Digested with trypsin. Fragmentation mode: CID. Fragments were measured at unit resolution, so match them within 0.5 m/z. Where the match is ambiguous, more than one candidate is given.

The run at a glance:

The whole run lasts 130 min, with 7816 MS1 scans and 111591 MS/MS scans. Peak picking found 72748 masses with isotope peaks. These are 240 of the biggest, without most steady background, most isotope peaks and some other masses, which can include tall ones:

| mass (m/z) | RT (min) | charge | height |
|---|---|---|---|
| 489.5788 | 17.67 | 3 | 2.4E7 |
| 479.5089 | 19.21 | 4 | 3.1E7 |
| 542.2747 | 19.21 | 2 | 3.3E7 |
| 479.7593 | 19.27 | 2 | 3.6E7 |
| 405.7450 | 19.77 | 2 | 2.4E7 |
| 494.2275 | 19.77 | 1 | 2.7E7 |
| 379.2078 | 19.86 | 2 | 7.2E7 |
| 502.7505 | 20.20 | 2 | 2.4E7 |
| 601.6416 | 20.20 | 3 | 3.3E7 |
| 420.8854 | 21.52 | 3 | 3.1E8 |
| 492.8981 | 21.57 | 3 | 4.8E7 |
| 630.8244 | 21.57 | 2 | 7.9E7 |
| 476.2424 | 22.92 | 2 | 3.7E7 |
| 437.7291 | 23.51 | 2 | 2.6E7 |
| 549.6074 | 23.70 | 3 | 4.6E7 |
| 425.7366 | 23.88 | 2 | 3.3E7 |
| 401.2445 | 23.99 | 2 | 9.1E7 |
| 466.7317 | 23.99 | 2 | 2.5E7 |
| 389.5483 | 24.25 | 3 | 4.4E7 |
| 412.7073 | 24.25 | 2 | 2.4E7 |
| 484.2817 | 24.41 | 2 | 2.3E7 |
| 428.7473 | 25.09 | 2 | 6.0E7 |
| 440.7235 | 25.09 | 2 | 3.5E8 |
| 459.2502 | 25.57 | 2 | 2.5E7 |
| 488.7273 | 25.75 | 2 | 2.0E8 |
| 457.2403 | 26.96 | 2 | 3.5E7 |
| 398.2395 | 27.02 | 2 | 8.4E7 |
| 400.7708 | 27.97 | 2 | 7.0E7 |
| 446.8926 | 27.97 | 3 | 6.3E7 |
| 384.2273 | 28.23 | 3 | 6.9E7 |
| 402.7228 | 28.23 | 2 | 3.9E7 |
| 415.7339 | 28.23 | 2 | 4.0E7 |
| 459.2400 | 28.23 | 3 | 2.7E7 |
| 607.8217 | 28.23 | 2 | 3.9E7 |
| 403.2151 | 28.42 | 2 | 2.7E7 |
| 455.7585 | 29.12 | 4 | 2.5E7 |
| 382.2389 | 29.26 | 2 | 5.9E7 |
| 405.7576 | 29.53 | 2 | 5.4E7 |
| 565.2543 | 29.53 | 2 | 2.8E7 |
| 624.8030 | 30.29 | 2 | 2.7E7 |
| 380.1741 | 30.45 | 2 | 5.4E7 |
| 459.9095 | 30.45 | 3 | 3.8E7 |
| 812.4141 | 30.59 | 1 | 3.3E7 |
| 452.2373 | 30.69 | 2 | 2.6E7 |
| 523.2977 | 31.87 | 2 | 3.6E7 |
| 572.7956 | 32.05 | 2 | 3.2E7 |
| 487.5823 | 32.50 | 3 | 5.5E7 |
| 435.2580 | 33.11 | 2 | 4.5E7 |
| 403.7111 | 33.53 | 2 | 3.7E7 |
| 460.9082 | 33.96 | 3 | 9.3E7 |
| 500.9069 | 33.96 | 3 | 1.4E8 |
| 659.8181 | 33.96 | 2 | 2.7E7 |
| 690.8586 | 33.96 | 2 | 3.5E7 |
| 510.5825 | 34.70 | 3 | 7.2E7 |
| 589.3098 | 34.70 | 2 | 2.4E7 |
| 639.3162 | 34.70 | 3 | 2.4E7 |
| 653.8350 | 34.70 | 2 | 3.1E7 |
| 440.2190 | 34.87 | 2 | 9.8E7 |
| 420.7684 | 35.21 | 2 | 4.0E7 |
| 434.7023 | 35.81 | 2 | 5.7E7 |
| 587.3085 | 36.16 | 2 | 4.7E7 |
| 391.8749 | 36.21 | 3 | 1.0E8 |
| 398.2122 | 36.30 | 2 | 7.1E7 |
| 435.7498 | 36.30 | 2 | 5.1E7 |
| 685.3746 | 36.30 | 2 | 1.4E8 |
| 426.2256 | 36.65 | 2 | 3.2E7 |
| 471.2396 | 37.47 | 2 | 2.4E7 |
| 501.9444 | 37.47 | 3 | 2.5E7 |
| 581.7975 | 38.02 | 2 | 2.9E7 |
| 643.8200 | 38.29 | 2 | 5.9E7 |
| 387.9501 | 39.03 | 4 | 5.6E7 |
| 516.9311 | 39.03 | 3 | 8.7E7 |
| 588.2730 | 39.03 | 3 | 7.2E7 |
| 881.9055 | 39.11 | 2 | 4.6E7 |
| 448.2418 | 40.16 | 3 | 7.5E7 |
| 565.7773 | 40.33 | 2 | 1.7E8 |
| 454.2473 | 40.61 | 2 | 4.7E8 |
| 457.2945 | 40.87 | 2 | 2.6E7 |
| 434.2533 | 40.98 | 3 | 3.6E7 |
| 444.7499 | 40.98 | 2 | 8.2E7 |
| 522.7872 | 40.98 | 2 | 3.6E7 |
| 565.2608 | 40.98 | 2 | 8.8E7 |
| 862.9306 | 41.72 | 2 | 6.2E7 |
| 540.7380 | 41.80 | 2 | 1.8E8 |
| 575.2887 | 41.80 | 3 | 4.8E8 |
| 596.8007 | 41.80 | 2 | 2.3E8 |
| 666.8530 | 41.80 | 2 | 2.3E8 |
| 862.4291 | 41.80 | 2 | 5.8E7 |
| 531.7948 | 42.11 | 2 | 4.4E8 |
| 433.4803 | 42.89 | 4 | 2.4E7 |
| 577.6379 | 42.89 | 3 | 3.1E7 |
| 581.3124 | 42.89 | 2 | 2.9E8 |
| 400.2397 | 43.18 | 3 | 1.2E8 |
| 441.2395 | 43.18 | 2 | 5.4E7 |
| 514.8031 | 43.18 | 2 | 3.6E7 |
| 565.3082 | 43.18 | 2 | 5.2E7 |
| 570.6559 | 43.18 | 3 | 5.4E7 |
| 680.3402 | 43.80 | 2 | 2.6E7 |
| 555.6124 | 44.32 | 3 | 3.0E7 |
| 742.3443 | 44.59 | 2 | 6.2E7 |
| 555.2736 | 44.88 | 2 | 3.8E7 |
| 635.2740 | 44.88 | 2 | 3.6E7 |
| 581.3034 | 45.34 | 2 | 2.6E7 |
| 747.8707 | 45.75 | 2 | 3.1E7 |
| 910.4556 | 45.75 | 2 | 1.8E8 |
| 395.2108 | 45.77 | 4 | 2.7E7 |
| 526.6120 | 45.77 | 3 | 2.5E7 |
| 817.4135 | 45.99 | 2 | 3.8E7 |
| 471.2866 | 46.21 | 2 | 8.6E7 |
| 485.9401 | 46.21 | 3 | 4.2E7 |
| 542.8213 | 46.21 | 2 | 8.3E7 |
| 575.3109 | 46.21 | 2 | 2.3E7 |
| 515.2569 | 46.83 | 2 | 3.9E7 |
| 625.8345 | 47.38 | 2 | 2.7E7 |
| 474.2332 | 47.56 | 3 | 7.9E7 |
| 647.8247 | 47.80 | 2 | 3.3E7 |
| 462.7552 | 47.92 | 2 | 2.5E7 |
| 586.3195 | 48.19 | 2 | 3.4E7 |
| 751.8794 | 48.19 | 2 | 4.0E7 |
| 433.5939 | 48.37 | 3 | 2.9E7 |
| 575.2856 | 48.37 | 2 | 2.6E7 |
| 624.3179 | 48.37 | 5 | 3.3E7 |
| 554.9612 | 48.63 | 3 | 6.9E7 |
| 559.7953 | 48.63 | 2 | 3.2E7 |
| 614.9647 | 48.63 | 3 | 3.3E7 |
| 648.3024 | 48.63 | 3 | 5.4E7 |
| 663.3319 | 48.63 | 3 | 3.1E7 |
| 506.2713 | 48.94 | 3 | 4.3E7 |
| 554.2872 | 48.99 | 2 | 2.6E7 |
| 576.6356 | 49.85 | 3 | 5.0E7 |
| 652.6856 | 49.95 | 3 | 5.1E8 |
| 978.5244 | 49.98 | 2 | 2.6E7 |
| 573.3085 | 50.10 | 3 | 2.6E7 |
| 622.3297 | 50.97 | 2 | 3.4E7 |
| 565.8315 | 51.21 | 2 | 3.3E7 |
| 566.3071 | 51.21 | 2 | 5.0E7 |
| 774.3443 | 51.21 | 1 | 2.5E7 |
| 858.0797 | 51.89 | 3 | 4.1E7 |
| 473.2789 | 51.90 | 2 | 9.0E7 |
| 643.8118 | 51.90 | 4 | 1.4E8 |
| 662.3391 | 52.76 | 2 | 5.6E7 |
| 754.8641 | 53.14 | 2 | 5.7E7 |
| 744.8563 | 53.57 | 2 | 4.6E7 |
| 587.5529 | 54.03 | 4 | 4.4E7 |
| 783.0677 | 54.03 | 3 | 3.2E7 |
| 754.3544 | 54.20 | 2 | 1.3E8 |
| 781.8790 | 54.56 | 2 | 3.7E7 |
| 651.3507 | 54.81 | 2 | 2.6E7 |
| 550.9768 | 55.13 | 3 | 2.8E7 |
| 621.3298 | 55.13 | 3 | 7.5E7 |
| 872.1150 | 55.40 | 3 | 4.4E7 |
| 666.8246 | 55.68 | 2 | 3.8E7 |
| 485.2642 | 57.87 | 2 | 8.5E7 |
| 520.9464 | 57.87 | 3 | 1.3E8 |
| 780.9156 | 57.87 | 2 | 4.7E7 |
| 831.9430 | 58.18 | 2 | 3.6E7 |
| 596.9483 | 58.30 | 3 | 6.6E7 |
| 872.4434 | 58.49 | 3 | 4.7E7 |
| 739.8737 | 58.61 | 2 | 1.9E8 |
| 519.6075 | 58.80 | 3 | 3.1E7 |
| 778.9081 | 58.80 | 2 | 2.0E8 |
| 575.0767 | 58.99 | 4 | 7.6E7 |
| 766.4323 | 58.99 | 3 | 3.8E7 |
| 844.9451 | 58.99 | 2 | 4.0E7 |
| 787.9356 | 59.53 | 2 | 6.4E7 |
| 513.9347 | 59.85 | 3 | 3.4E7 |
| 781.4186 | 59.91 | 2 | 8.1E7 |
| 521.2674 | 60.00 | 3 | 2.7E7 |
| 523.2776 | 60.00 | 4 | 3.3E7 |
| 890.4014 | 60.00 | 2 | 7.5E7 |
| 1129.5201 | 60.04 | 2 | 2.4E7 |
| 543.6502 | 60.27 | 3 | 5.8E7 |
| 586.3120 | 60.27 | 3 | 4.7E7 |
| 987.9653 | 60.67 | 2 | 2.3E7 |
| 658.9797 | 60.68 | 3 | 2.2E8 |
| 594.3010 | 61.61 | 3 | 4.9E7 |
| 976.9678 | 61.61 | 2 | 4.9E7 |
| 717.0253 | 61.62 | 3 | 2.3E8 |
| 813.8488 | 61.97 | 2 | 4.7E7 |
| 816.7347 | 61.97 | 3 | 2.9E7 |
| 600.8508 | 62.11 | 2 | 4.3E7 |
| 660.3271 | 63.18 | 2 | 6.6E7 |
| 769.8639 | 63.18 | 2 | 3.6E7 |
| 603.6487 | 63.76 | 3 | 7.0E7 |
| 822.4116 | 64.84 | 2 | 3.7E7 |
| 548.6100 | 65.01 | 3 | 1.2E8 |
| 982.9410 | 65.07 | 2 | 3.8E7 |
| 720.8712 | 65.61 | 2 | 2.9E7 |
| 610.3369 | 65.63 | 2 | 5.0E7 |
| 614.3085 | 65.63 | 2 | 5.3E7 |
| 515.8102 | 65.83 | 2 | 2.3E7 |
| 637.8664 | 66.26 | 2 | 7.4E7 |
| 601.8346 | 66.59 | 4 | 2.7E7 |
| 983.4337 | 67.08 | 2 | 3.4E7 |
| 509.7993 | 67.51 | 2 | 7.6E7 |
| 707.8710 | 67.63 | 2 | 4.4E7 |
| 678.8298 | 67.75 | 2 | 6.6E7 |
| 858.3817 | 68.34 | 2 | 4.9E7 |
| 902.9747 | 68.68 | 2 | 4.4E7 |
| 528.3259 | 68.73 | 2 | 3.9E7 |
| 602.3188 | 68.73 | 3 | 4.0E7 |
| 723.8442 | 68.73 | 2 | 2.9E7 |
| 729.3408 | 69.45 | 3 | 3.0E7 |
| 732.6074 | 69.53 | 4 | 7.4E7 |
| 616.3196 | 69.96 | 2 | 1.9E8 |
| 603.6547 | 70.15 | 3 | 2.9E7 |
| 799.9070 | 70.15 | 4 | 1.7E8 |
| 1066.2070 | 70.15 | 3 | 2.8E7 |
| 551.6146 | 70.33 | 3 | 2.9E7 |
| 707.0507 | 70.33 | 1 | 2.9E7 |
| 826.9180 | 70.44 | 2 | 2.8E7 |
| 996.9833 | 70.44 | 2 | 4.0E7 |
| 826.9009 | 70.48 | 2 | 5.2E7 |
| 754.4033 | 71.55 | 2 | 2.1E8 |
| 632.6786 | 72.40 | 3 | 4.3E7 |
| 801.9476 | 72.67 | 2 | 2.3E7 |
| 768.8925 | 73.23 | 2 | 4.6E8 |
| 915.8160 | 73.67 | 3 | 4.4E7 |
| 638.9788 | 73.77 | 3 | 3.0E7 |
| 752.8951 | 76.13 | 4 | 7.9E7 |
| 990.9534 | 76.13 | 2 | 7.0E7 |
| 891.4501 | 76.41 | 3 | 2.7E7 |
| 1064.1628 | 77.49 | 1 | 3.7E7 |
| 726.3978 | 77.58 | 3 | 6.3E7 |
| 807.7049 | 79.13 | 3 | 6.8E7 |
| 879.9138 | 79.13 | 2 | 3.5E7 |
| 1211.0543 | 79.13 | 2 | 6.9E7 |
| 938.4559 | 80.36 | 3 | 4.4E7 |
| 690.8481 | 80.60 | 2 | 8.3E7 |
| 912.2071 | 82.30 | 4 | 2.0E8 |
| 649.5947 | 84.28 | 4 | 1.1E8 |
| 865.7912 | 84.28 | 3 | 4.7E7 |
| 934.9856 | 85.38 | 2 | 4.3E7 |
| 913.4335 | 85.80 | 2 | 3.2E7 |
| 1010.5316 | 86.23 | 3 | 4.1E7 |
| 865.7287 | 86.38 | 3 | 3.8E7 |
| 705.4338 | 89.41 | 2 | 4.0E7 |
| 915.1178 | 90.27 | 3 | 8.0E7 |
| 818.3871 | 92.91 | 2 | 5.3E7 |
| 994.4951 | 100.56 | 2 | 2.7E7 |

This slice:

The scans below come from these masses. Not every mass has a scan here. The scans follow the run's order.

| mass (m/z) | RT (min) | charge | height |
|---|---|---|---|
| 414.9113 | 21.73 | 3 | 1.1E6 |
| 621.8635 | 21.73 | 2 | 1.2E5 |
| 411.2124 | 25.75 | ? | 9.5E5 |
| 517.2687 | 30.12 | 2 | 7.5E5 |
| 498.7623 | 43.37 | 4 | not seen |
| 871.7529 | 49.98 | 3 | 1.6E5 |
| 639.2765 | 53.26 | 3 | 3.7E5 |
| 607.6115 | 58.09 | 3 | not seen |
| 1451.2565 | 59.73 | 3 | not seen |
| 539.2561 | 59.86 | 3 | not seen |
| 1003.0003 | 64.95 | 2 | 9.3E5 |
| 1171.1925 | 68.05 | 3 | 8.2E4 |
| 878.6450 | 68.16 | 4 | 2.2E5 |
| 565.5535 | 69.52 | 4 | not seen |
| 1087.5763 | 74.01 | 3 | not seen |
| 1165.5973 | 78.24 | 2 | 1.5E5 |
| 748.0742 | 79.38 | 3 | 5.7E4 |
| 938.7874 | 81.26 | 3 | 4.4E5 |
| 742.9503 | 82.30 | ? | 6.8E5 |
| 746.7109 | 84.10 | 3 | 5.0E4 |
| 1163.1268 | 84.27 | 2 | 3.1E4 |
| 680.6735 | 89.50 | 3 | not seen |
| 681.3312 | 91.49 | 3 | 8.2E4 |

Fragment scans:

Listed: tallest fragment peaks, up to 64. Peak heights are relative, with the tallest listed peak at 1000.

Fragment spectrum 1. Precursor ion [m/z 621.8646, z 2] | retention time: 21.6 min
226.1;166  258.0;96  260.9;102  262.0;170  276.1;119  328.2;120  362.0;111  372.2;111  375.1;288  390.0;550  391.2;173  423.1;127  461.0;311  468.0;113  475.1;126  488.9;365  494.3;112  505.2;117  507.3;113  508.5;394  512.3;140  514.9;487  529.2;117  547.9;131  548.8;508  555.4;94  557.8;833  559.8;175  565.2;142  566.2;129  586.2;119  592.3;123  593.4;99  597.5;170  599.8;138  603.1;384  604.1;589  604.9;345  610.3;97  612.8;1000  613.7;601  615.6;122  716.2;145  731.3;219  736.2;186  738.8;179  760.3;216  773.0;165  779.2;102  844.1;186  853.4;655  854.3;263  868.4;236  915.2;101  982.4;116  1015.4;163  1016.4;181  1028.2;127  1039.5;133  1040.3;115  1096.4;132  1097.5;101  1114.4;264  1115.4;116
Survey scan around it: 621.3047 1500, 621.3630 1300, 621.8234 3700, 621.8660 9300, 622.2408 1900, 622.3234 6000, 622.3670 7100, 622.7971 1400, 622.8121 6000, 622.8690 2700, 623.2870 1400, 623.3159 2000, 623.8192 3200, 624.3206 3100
Peak assignments: 262.0 y_2 +DK | 390.0 y_3 +K | 505.2 y_4 +D | 731.3 y_6 +IL | 868.4 y_7 +H | 1015.4 y_8 +F | 508.5 y_8^2+ | 1114.4 y_9 +V | 557.8 y_9^2+ | 375.1 b_3 +KVF | 512.3 b_4 +H | 853.4 b_7 +ILD | 1096.4 b_9 +KD | 548.8 b_9^2+ or y_9-H2O^2+ | 612.8 precursor-H2O^2+ | 391.2 y_3 isotope | 854.3 b_7 isotope | 1097.5 b_9 isotope | 1115.4 y_9 isotope
Peptide: KVFHILDKDK (confidence 0.99)

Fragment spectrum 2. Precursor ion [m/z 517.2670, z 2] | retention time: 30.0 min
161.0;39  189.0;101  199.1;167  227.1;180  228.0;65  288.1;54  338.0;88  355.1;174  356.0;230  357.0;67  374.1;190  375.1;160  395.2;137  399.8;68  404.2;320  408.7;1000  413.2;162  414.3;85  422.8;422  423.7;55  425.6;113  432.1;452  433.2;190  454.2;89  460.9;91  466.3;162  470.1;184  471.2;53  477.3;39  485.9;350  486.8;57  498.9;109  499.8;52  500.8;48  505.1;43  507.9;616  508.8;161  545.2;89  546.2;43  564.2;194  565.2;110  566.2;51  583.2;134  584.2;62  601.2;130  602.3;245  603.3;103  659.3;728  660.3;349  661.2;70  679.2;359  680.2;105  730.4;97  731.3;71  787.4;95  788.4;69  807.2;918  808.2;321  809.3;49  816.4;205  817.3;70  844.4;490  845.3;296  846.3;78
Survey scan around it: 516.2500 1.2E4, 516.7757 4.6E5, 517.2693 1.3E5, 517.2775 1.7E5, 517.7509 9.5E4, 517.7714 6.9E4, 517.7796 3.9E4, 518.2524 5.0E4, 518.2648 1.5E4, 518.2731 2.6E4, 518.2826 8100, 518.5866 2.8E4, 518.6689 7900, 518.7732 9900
Peak assignments: 288.1 y_2 +LR | 375.1 y_3 +S | 432.1 y_4 +G | 545.2 y_5 +L | 602.3 y_6 +G | 659.3 y_7 +G | 730.4 y_8 +A | 787.4 y_9 +G | 844.4 y_10 +G | 422.8 y_10^2+ | 466.3 y_11^2+ +S | 189.0 b_2 +TS | 374.1 b_5 +GGA | 601.2 b_8 +GGL | 356.0 b_5-H2O | 413.2 b_6-H2O | 470.1 b_7-H2O | 583.2 b_8-H2O | 161.0 a_2 | 507.9 precursor-H2O^2+ | 357.0 b_5-H2O isotope | 471.2 b_7-H2O isotope | 546.2 y_5 isotope | 584.2 b_8-H2O isotope | 603.3 y_6 isotope | 660.3 y_7 isotope | 845.3 y_10 isotope
Peptide: TSGGAGGLGSLR picked at isotope +1 (confidence 0.85)

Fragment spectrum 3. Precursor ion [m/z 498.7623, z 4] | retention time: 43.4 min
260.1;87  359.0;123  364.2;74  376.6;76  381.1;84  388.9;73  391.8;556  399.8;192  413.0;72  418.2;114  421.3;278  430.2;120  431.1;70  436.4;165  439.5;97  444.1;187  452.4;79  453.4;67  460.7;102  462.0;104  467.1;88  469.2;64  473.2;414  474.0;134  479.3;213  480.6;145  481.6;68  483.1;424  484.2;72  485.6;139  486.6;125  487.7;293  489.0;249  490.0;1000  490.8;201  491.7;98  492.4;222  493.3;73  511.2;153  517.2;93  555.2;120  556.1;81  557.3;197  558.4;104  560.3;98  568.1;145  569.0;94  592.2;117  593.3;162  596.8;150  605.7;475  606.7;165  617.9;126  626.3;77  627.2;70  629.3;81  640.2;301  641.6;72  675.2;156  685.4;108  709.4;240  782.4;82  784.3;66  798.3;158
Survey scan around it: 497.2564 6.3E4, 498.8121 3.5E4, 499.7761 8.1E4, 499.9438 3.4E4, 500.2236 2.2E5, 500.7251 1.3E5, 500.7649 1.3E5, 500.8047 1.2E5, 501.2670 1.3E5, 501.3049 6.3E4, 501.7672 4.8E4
Peak assignments: 444.1 y_4 | 557.3 y_5 +I | 685.4 y_6 +Q | 782.4 y_7 +P | 391.8 y_7^2+ | 430.2 b_4 | 364.2 b_6^2+ +C(cam)H | 798.3 b_7 +A | 399.8 b_7^2+ | 555.2 b_10^2+ +VPD | 605.7 b_11^2+ +T | 413.0 b_4-NH3
Peptide: ERGSC(cam)HAVPDTPQILLAK (confidence 0.99)

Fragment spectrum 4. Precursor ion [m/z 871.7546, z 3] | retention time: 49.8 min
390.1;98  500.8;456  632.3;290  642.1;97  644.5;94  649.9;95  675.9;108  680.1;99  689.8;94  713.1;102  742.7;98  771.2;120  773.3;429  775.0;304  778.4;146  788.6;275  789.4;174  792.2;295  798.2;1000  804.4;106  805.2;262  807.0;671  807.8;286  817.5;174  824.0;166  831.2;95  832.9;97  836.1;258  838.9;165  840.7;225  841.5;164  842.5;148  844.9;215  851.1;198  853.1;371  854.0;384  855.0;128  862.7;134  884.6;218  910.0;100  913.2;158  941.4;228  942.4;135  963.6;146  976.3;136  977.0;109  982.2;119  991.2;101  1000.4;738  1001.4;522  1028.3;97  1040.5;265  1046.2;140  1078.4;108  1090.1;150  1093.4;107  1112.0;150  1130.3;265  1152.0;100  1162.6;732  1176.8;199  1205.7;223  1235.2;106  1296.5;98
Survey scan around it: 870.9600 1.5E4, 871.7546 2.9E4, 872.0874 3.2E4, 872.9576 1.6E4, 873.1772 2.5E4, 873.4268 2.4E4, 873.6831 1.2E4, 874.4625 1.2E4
Peak assignments: 817.5 y_7 | 788.6 y_14^2+ | 1028.3 y_19^2+ | 1078.4 y_20^2+ +T | 1162.6 y_22^2+ +PA | 742.7 b_15^2+ | 807.0 b_16^2+ +E | 1112.0 b_22^2+ | 1176.8 b_23^2+ +E
Peptide: TTSPATDAGHVQETSEPSLQ(deam)ALESR (confidence 0.20) / TTSPATDAGHVQ(deam)ETSEPSLQALESR (confidence 0.15) / TTSPATDAGHVQETSEPSLQALESR picked at isotope +1 (confidence 0.10)

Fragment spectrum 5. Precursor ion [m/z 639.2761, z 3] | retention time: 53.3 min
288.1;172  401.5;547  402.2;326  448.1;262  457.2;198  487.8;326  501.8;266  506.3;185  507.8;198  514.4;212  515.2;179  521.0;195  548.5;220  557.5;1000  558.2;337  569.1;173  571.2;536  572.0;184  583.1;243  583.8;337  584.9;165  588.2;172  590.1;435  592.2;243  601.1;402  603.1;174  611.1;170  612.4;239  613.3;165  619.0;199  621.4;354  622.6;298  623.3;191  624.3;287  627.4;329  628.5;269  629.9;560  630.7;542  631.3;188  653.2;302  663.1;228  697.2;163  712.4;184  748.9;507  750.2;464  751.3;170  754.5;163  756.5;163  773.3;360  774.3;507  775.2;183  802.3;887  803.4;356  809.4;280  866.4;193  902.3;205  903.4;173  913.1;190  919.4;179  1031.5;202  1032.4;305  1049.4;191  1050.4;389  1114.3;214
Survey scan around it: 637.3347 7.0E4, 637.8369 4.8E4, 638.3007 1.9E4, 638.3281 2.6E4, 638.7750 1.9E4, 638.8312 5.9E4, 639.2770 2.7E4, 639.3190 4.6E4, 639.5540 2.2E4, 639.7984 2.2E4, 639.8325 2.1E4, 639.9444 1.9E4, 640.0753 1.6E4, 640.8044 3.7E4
Peak assignments: none
Peptide: no confident match

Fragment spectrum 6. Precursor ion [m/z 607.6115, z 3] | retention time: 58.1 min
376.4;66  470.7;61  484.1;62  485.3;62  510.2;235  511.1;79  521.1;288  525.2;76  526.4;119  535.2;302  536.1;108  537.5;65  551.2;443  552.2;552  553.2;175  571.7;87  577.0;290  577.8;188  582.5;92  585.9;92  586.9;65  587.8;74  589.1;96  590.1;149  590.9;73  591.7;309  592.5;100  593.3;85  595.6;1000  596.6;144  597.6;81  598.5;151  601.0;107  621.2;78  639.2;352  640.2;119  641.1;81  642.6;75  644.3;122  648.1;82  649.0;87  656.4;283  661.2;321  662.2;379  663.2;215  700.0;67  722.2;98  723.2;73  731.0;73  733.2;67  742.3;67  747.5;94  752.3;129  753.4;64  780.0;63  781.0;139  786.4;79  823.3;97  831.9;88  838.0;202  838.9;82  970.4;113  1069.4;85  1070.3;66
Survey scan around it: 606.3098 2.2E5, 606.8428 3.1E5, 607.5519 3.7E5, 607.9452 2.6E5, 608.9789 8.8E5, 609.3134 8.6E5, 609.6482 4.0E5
Peak assignments: 577.0 y_5 | 1069.4 y_9 | 535.2 y_9^2+ | 589.1 b_5 | 752.3 b_6 +Y | 781.0 y_7 or y_13^2+ | 838.0 b_14^2+ or y_14-H2O^2+ | 753.4 b_6 isotope | 1070.3 y_9 isotope
Peptide: KMESLYQC(cam)GFDDTVK (confidence 0.90)

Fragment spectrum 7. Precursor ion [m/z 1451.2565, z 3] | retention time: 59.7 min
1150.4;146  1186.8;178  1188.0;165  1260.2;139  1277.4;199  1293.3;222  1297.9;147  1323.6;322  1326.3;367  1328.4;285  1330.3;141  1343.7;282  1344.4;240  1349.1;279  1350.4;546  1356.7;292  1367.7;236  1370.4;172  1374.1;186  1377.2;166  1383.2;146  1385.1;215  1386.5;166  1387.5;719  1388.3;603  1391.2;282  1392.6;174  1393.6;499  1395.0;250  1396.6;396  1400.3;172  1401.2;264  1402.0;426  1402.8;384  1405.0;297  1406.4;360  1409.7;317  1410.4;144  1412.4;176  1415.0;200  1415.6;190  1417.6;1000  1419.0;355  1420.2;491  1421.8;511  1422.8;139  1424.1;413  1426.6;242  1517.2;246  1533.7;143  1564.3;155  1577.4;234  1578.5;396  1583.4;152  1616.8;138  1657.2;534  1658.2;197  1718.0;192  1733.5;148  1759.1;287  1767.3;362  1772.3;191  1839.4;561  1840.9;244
Peak assignments: none
Peptide: none found

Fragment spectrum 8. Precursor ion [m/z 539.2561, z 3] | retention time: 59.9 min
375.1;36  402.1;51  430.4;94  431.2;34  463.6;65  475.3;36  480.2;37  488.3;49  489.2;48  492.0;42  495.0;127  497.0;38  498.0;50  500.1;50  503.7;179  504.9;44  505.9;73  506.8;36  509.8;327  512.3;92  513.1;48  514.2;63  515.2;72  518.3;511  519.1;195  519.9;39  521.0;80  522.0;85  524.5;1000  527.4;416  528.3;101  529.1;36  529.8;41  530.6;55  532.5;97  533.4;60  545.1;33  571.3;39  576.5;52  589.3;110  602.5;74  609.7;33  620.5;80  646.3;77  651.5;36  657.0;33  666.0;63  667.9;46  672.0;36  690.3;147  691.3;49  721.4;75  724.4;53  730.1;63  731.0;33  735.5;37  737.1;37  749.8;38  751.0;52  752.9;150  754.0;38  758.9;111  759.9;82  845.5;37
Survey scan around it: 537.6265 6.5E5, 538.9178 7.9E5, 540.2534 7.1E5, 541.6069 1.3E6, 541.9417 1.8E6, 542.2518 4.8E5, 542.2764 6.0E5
Peak assignments: 690.3 y_6 | 758.9 y_15^2+ | 691.3 y_6 isotope
Peptide: VGEEGLNAGVEAGEER (confidence 0.70)

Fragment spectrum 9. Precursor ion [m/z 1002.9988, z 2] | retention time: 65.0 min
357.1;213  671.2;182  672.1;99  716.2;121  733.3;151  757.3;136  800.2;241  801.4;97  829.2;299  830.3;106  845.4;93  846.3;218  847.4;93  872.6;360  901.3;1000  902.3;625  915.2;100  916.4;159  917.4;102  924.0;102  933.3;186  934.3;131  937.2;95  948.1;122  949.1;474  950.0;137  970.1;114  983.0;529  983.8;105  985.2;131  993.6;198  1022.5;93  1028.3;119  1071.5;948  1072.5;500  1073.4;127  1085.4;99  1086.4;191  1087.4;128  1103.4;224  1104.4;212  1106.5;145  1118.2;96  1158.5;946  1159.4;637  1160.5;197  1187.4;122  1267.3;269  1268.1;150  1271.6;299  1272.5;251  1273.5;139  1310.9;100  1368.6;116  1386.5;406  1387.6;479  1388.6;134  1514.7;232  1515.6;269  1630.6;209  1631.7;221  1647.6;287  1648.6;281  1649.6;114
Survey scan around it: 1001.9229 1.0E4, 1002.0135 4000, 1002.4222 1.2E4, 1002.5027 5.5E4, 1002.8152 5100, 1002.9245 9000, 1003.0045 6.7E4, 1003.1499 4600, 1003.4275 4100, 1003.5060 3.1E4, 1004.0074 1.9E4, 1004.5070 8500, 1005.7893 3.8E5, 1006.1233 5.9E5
Peak assignments: 671.2 y_6 | 800.2 y_7 +E | 901.3 y_8 +T | 1071.5 y_10 +GI | 1158.5 y_11 +S | 1271.6 y_12 +L | 1386.5 y_13 +D | 1514.7 y_15 +GA | 872.6 y_17^2+ +NN(deam) | 733.3 b_7 | 846.3 b_8 +L | 933.3 b_9 +S | 1103.4 b_11 +GI | 1647.6 b_16 | 1368.6 y_13-H2O | 716.2 b_7-NH3 | 829.2 b_8-NH3 | 915.2 b_9-H2O | 1085.4 b_11-H2O | 1086.4 b_11-NH3 | 1187.4 b_12-NH3 | 1630.6 b_16-NH3 | 357.1 y_3 or b_3-H2O | 993.6 precursor-H2O^2+ | 672.1 y_6 isotope | 801.4 y_7 isotope | 830.3 b_8-NH3 isotope | 847.4 b_8 isotope | 902.3 y_8 isotope | 934.3 b_9 isotope | 1072.5 y_10 isotope | 1087.4 b_11-NH3 isotope | 1159.4 y_11 isotope | 1272.5 y_12 isotope | 1515.6 y_15 isotope | 1631.7 b_16-NH3 isotope | 1648.6 b_16 isotope
Peptide: IFNN(deam)GADLSGITEENAPLK picked at isotope +1 (confidence 0.80) / IFN(deam)N(deam)GADLSGITEENAPLK (confidence 0.10)

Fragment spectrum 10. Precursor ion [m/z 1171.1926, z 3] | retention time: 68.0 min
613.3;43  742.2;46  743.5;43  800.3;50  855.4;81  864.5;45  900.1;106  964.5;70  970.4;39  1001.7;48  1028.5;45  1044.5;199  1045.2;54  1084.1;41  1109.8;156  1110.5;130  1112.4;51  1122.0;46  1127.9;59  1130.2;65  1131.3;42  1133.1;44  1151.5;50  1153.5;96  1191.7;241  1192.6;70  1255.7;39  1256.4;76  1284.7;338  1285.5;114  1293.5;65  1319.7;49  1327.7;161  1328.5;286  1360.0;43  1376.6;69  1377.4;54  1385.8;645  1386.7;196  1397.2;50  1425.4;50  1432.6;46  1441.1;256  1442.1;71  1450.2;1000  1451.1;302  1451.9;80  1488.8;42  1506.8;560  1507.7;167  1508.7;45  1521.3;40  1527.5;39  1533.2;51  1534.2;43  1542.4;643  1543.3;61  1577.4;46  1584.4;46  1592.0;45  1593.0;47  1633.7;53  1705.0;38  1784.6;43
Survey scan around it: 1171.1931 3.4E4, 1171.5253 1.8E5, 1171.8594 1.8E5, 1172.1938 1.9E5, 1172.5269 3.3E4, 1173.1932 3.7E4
Peak assignments: 743.5 y_14^2+ | 864.5 y_16^2+ +QN | 900.1 y_17^2+ +A | 964.5 y_18^2+ +E | 1044.5 y_19^2+ +C(cam) | 1109.8 y_20^2+ +M | 1191.7 y_21^2+ +Y | 1284.7 y_23^2+ +GE | 1328.5 y_24^2+ +S | 1385.8 y_25^2+ +D | 1450.2 y_26^2+ +E | 1506.8 y_27^2+ +I | 1542.4 y_28^2+ +A | 1592.0 y_29^2+ +V | 613.3 b_6 | 742.2 b_7 +E | 1293.5 b_12 | 1784.6 b_16 | 1577.4 b_29^2+ | 1633.7 b_30^2+ +I | 855.4 y_16-H2O^2+ | 1441.1 y_26-H2O^2+
Peptide: LTDVAIEDSGEYMC(cam)EAQNEAGSDHC(cam)TGIVIVK (confidence 0.99)

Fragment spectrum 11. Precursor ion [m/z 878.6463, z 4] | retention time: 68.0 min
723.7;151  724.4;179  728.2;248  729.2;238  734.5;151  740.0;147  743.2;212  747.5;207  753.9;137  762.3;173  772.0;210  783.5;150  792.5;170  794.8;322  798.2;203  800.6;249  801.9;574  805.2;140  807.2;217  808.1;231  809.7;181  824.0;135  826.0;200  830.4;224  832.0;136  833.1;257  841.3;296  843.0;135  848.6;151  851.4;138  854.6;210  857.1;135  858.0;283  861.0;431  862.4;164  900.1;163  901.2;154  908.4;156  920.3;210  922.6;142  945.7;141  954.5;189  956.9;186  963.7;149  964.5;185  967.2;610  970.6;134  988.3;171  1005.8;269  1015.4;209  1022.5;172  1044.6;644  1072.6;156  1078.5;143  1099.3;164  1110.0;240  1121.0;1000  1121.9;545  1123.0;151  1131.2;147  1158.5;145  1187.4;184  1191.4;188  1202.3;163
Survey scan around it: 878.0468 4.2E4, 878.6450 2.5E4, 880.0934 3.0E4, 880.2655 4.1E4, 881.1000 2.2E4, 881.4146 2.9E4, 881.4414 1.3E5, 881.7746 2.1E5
Same neutral mass as scan 10, in a different charge state and at about the same time. Shared peaks include that scan's y_17^2+, y_18^2+, y_19^2+ and y_20^2+.
Peak assignments: 900.1 y_17^2+ | 964.5 y_18^2+ +E | 1044.6 y_19^2+ +C(cam) | 1110.0 y_20^2+ +M | 794.8 y_21^3+ +Y | 967.2 y_26^3+ | 956.9 b_17^2+ | 1078.5 b_19^2+ +NE
Peptide: LTDVAIEDSGEYMC(cam)EAQNEAGSDHC(cam)TGIVIVK (confidence 0.90)

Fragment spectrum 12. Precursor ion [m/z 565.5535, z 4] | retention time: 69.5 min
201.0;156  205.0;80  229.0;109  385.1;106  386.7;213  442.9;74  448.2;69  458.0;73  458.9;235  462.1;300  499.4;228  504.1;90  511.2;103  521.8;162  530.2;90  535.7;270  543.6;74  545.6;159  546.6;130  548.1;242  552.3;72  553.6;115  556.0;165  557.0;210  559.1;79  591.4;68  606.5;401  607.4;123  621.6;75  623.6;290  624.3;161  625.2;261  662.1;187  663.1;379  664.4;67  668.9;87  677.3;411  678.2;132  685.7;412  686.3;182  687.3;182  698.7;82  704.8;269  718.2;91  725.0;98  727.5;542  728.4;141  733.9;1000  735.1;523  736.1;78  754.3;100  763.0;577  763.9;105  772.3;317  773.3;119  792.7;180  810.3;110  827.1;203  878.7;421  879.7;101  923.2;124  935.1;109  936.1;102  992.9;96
Peak assignments: 442.9 y_7^2+ | 499.4 y_8^2+ +I | 556.0 y_9^2+ +I | 606.5 y_10^2+ +T | 663.1 y_11^2+ +L | 727.5 y_12^2+ +E | 763.0 y_13^2+ +A | 827.1 y_14^2+ +Q | 878.7 y_15^2+ +C | 935.1 y_16^2+ +I | 992.9 y_17^2+ +D | 685.7 y_18^3+ +A | 205.0 b_2 +FG | 504.1 b_5 +ADI | 810.3 b_15^2+
Peptide: FGADICQAELTIIDKPHFIK (confidence 0.99)

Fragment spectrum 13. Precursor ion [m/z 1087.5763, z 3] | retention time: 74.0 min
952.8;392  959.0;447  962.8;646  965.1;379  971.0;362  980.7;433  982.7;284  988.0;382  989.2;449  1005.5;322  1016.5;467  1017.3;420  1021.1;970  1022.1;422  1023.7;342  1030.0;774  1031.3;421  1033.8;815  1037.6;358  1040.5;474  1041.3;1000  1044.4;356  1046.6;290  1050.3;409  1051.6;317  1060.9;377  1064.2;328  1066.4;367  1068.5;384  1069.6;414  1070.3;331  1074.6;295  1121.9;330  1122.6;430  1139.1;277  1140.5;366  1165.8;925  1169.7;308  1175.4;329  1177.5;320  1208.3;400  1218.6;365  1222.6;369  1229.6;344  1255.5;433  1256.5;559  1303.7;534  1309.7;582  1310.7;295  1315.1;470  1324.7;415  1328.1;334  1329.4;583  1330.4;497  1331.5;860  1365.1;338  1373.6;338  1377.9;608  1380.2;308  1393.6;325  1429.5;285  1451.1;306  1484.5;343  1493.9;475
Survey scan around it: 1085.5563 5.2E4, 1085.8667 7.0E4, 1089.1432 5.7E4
Peak assignments: 1165.8 y_22^2+ | 1229.6 y_23^2+ +Q | 1309.7 y_24^2+ +C(cam) | 1208.3 b_22^2+
Peptide: VSTVQQC(cam)QSPTNYLQGLN(deam)GKPIIAAPVFTK (confidence 0.25) / VSTVQQC(cam)QSPTN(deam)YLQGLNGKPIIAAPVFTK (confidence 0.05)

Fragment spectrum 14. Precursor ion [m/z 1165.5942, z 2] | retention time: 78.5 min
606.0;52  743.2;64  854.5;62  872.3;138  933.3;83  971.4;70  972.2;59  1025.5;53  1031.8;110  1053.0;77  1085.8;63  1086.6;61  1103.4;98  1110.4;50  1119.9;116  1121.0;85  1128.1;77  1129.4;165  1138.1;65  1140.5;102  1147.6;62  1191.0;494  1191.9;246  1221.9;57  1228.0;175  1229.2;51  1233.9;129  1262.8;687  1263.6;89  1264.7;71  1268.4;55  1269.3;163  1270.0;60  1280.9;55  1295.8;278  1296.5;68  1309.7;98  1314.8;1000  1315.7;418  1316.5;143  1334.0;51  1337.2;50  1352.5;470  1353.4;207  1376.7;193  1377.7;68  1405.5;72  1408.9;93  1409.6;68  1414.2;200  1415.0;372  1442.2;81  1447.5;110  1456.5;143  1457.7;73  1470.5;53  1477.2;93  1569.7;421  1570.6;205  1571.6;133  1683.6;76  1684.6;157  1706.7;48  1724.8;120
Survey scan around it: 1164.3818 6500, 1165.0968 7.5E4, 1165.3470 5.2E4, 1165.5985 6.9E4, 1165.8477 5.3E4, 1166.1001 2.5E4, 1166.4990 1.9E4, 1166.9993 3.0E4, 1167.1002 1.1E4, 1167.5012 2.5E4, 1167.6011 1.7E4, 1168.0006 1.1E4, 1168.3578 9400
Peak assignments: none
Peptide: unidentified

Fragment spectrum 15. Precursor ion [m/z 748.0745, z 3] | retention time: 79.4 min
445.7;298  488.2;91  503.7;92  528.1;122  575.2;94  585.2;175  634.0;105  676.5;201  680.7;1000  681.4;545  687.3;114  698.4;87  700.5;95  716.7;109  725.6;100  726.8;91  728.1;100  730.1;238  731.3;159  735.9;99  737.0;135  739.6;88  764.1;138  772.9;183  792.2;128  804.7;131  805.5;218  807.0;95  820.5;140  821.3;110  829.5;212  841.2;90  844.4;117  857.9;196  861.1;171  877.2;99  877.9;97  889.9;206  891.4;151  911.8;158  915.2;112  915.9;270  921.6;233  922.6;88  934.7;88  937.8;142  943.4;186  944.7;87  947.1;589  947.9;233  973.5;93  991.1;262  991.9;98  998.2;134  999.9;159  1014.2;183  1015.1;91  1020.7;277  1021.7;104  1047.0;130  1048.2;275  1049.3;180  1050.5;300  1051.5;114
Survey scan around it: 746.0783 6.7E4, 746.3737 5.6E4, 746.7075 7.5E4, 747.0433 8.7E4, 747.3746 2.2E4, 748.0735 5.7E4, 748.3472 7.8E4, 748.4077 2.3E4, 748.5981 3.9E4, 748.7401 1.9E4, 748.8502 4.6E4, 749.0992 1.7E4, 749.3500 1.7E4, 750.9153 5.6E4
Peak assignments: 528.1 y_5 | 585.2 y_6 +G | 698.4 y_7 +L | 1014.2 y_19^2+ | 772.9 b_14^2+ | 829.5 b_15^2+ +L | 857.9 b_16^2+ +G | 681.4 y_7-NH3 | 575.2 b_5-H2O | 973.5 b_9-H2O
Peptide: KSDFN(deam)GLNNVLVIELGGNPLK (confidence 0.35) / KSDFNGLN(deam)NVLVIELGGNPLK (confidence 0.15) / KSDFNGLNN(deam)VLVIELGGNPLK (confidence 0.05)

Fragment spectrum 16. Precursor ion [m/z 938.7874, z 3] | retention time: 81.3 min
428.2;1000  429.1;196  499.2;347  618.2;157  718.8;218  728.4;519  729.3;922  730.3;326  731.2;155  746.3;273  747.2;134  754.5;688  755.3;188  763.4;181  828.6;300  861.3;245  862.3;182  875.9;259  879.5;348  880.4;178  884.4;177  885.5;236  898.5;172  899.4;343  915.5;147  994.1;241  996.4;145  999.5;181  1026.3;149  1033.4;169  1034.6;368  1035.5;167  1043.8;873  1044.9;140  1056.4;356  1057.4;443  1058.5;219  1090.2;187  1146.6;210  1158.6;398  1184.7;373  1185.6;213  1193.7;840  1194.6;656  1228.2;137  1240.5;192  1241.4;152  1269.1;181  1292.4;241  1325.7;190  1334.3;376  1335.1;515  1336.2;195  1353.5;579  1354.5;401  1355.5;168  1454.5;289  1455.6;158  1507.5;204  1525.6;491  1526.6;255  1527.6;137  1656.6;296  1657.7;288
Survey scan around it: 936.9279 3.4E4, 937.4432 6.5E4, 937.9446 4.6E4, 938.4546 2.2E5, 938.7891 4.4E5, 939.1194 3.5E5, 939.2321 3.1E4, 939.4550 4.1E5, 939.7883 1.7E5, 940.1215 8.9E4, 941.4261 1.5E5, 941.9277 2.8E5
Peak assignments: 428.2 y_4 | 499.2 y_5 +A | 728.4 y_7 +ND | 884.4 y_9 +GV | 999.5 y_10 +D | 1056.4 y_11 +G | 1034.6 y_20^2+ | 618.2 b_5 | 746.3 b_6 +Q | 996.4 b_8 +SY | 1240.5 b_10 +DE | 1353.5 b_11 +I | 1454.5 b_12 +T | 1525.6 b_13 +A | 763.4 b_13^2+ | 1656.6 b_14 +M | 879.5 b_15^2+ +T | 994.1 b_18^2+ +GDG | 1043.8 b_19^2+ +V | 1193.7 b_22^2+ +NDA | 1334.3 b_25^2+ +PAL | 754.5 b_13-H2O^2+ | 1184.7 b_22-H2O^2+ | 429.1 y_4 isotope | 747.2 b_6 isotope | 1241.4 b_10 isotope | 1354.5 b_11 isotope | 1455.6 b_12 isotope | 1526.6 b_13 isotope | 1657.7 b_14 isotope
Peptide: IVEYLQSYDEITAMTGDGVNDAPALK picked at isotope +1 (confidence 0.70) / IVEYLQSYDEITAMTGDGVN(deam)DAPALK (confidence 0.15)

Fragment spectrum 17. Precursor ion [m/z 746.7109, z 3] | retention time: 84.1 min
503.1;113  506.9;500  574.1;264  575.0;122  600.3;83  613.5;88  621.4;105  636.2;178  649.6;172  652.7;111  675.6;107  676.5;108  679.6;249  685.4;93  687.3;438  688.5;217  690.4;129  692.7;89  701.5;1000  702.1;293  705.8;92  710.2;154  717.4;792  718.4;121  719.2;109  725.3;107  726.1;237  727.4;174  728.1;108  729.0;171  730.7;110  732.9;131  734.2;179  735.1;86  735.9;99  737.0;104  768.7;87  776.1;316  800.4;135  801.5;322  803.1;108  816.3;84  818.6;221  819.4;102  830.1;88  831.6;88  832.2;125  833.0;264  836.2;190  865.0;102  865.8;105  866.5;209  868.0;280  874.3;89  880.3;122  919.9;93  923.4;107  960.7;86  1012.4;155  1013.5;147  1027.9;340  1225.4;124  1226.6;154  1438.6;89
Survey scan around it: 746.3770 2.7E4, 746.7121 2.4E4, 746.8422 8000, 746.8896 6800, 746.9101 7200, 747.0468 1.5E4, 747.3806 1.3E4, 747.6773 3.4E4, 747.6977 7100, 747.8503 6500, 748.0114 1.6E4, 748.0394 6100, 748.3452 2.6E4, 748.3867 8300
Peak assignments: 503.1 y_4 | 574.1 y_5 +A | 687.3 y_6 +I | 800.4 y_7 +I | 1012.4 y_9 +PD | 506.9 y_9^2+ | 621.4 y_11^2+ +ND | 701.5 y_12^2+ +C(cam) | 801.5 y_14^2+ +SI | 865.8 y_15^2+ +E | 636.2 b_5 | 836.2 b_7 +SI | 1225.4 b_10 +C(cam)ND | 613.5 b_10^2+ | 776.1 b_13^2+ +PDI | 832.2 b_14^2+ +I | 868.0 b_15^2+ +A | 923.4 b_16-H2O^2+ | 575.0 y_5 isotope | 688.5 y_6 isotope
Peptide: VFFIESIC(cam)NDPDIIAENIK picked at isotope +1 (confidence 0.90)

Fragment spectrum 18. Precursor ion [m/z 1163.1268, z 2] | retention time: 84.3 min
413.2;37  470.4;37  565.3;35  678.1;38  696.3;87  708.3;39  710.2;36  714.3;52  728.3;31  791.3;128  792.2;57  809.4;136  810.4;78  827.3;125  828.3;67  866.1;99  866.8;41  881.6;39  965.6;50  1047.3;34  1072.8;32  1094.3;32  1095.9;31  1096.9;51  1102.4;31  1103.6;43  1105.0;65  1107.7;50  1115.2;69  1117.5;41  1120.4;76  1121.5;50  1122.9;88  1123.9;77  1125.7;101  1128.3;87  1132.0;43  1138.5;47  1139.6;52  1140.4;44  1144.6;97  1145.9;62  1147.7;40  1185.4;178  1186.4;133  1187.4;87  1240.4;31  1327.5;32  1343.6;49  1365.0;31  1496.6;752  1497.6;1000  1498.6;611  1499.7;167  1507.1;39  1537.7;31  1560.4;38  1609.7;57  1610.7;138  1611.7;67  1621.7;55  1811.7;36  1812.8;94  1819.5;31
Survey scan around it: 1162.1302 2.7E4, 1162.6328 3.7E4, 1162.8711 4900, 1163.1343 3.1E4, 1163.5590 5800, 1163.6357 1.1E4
Peak assignments: none
Peptide: not identified

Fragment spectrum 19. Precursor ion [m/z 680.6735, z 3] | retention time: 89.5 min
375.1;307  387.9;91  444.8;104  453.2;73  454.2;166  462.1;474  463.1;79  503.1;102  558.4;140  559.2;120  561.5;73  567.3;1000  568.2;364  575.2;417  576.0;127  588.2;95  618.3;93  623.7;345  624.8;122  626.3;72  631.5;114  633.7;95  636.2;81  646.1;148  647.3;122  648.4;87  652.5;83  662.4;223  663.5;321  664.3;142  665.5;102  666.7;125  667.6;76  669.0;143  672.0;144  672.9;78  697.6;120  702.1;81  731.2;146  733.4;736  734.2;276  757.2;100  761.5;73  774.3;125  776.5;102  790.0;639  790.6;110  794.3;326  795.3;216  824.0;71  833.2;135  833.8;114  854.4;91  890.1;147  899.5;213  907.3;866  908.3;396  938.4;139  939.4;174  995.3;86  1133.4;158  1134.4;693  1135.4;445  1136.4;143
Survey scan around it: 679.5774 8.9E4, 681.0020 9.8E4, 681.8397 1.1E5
Peak assignments: 375.1 y_3 +NNK | 462.1 y_4 +S | 575.2 y_5 +I | 646.1 y_6 +A | 774.3 y_7 +Q | 453.2 y_8^2+ +M | 1133.4 y_10 +PM | 567.3 y_10^2+ | 623.7 y_11^2+ +L | 761.5 y_13^2+ +QF | 899.5 y_15^2+ +FE | 794.3 b_6 | 907.3 b_7 +L | 503.1 b_8^2+ +P | 633.7 b_10^2+ +MM | 733.4 b_12^2+ +QA | 790.0 b_13^2+ +I | 833.2 b_14^2+ +S | 757.2 y_7-NH3 | 938.4 b_16-H2O^2+ | 697.6 y_12^2+ or b_11^2+ | 463.1 y_4 isotope | 576.0 y_5 isotope | 795.3 b_6 isotope | 908.3 b_7 isotope
Peptide: IEFEQFLPMMQAISNNK (confidence 0.90)

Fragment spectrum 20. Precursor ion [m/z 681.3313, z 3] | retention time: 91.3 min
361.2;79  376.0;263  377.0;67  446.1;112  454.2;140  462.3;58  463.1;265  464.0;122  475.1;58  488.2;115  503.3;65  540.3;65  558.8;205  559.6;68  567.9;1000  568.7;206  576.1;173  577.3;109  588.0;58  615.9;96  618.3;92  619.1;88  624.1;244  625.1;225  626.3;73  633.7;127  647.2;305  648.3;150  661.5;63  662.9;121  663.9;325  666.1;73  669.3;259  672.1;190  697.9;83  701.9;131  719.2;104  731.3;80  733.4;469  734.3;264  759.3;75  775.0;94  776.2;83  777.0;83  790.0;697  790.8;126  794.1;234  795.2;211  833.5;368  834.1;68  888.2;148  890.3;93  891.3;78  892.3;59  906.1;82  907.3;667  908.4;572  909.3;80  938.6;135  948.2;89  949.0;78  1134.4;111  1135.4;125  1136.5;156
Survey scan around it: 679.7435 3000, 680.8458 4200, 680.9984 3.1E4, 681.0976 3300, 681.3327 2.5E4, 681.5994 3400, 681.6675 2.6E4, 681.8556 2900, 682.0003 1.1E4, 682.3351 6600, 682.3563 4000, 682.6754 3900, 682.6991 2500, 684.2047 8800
Peak assignments: 376.0 y_3 +N(deam)NK | 463.1 y_4 +S | 576.1 y_5 +I | 1134.4 y_10 | 567.9 y_10^2+ | 624.1 y_11^2+ +L | 794.1 b_6 | 907.3 b_7 +L | 1135.4 b_9 +PM | 633.7 b_10^2+ +M | 733.4 b_12^2+ +QA | 790.0 b_13^2+ +I | 833.5 b_14^2+ +S | 948.2 b_16^2+ +N(deam)N | 446.1 y_4-NH3 | 890.3 b_7-NH3 | 454.2 y_8^2+ or b_7^2+ | 647.2 y_6 or b_5 | 697.9 y_12^2+ or b_11^2+ | 377.0 y_3 isotope
Peptide: IEFEQFLPMMQAISN(deam)NK picked at isotope +1 (confidence 0.90)

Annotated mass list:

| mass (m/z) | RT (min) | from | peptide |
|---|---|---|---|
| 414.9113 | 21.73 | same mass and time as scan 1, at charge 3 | KVFHILDKDK |
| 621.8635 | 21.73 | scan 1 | KVFHILDKDK |
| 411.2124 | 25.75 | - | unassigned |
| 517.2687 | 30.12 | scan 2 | TSGGAGGLGSLR picked at isotope +1 |
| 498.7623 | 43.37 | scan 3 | ERGSC(cam)HAVPDTPQILLAK |
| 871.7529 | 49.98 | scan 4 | TTSPATDAGHVQETSEPSLQ(deam)ALESR (only a guess) |
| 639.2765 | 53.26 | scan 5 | unassigned |
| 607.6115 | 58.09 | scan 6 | KMESLYQC(cam)GFDDTVK |
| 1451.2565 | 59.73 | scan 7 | unassigned |
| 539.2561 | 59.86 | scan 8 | VGEEGLNAGVEAGEER (uncertain) |
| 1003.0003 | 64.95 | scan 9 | IFNN(deam)GADLSGITEENAPLK picked at isotope +1 (modification uncertain) |
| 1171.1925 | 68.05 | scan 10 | LTDVAIEDSGEYMC(cam)EAQNEAGSDHC(cam)TGIVIVK |
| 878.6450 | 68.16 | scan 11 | LTDVAIEDSGEYMC(cam)EAQNEAGSDHC(cam)TGIVIVK |
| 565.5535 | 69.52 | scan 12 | FGADICQAELTIIDKPHFIK |
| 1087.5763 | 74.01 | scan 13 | VSTVQQC(cam)QSPTNYLQGLN(deam)GKPIIAAPVFTK (only a guess) |
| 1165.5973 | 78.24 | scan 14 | unassigned |
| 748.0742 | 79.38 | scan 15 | KSDFN(deam)GLNNVLVIELGGNPLK (only a guess) |
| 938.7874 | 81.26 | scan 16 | IVEYLQSYDEITAMTGDGVNDAPALK picked at isotope +1 (modification uncertain) |
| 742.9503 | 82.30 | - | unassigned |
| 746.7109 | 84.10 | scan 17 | VFFIESIC(cam)NDPDIIAENIK picked at isotope +1 |
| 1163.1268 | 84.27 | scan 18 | unassigned |
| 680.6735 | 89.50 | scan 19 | IEFEQFLPMMQAISNNK |
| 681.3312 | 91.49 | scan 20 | IEFEQFLPMMQAISN(deam)NK picked at isotope +1 |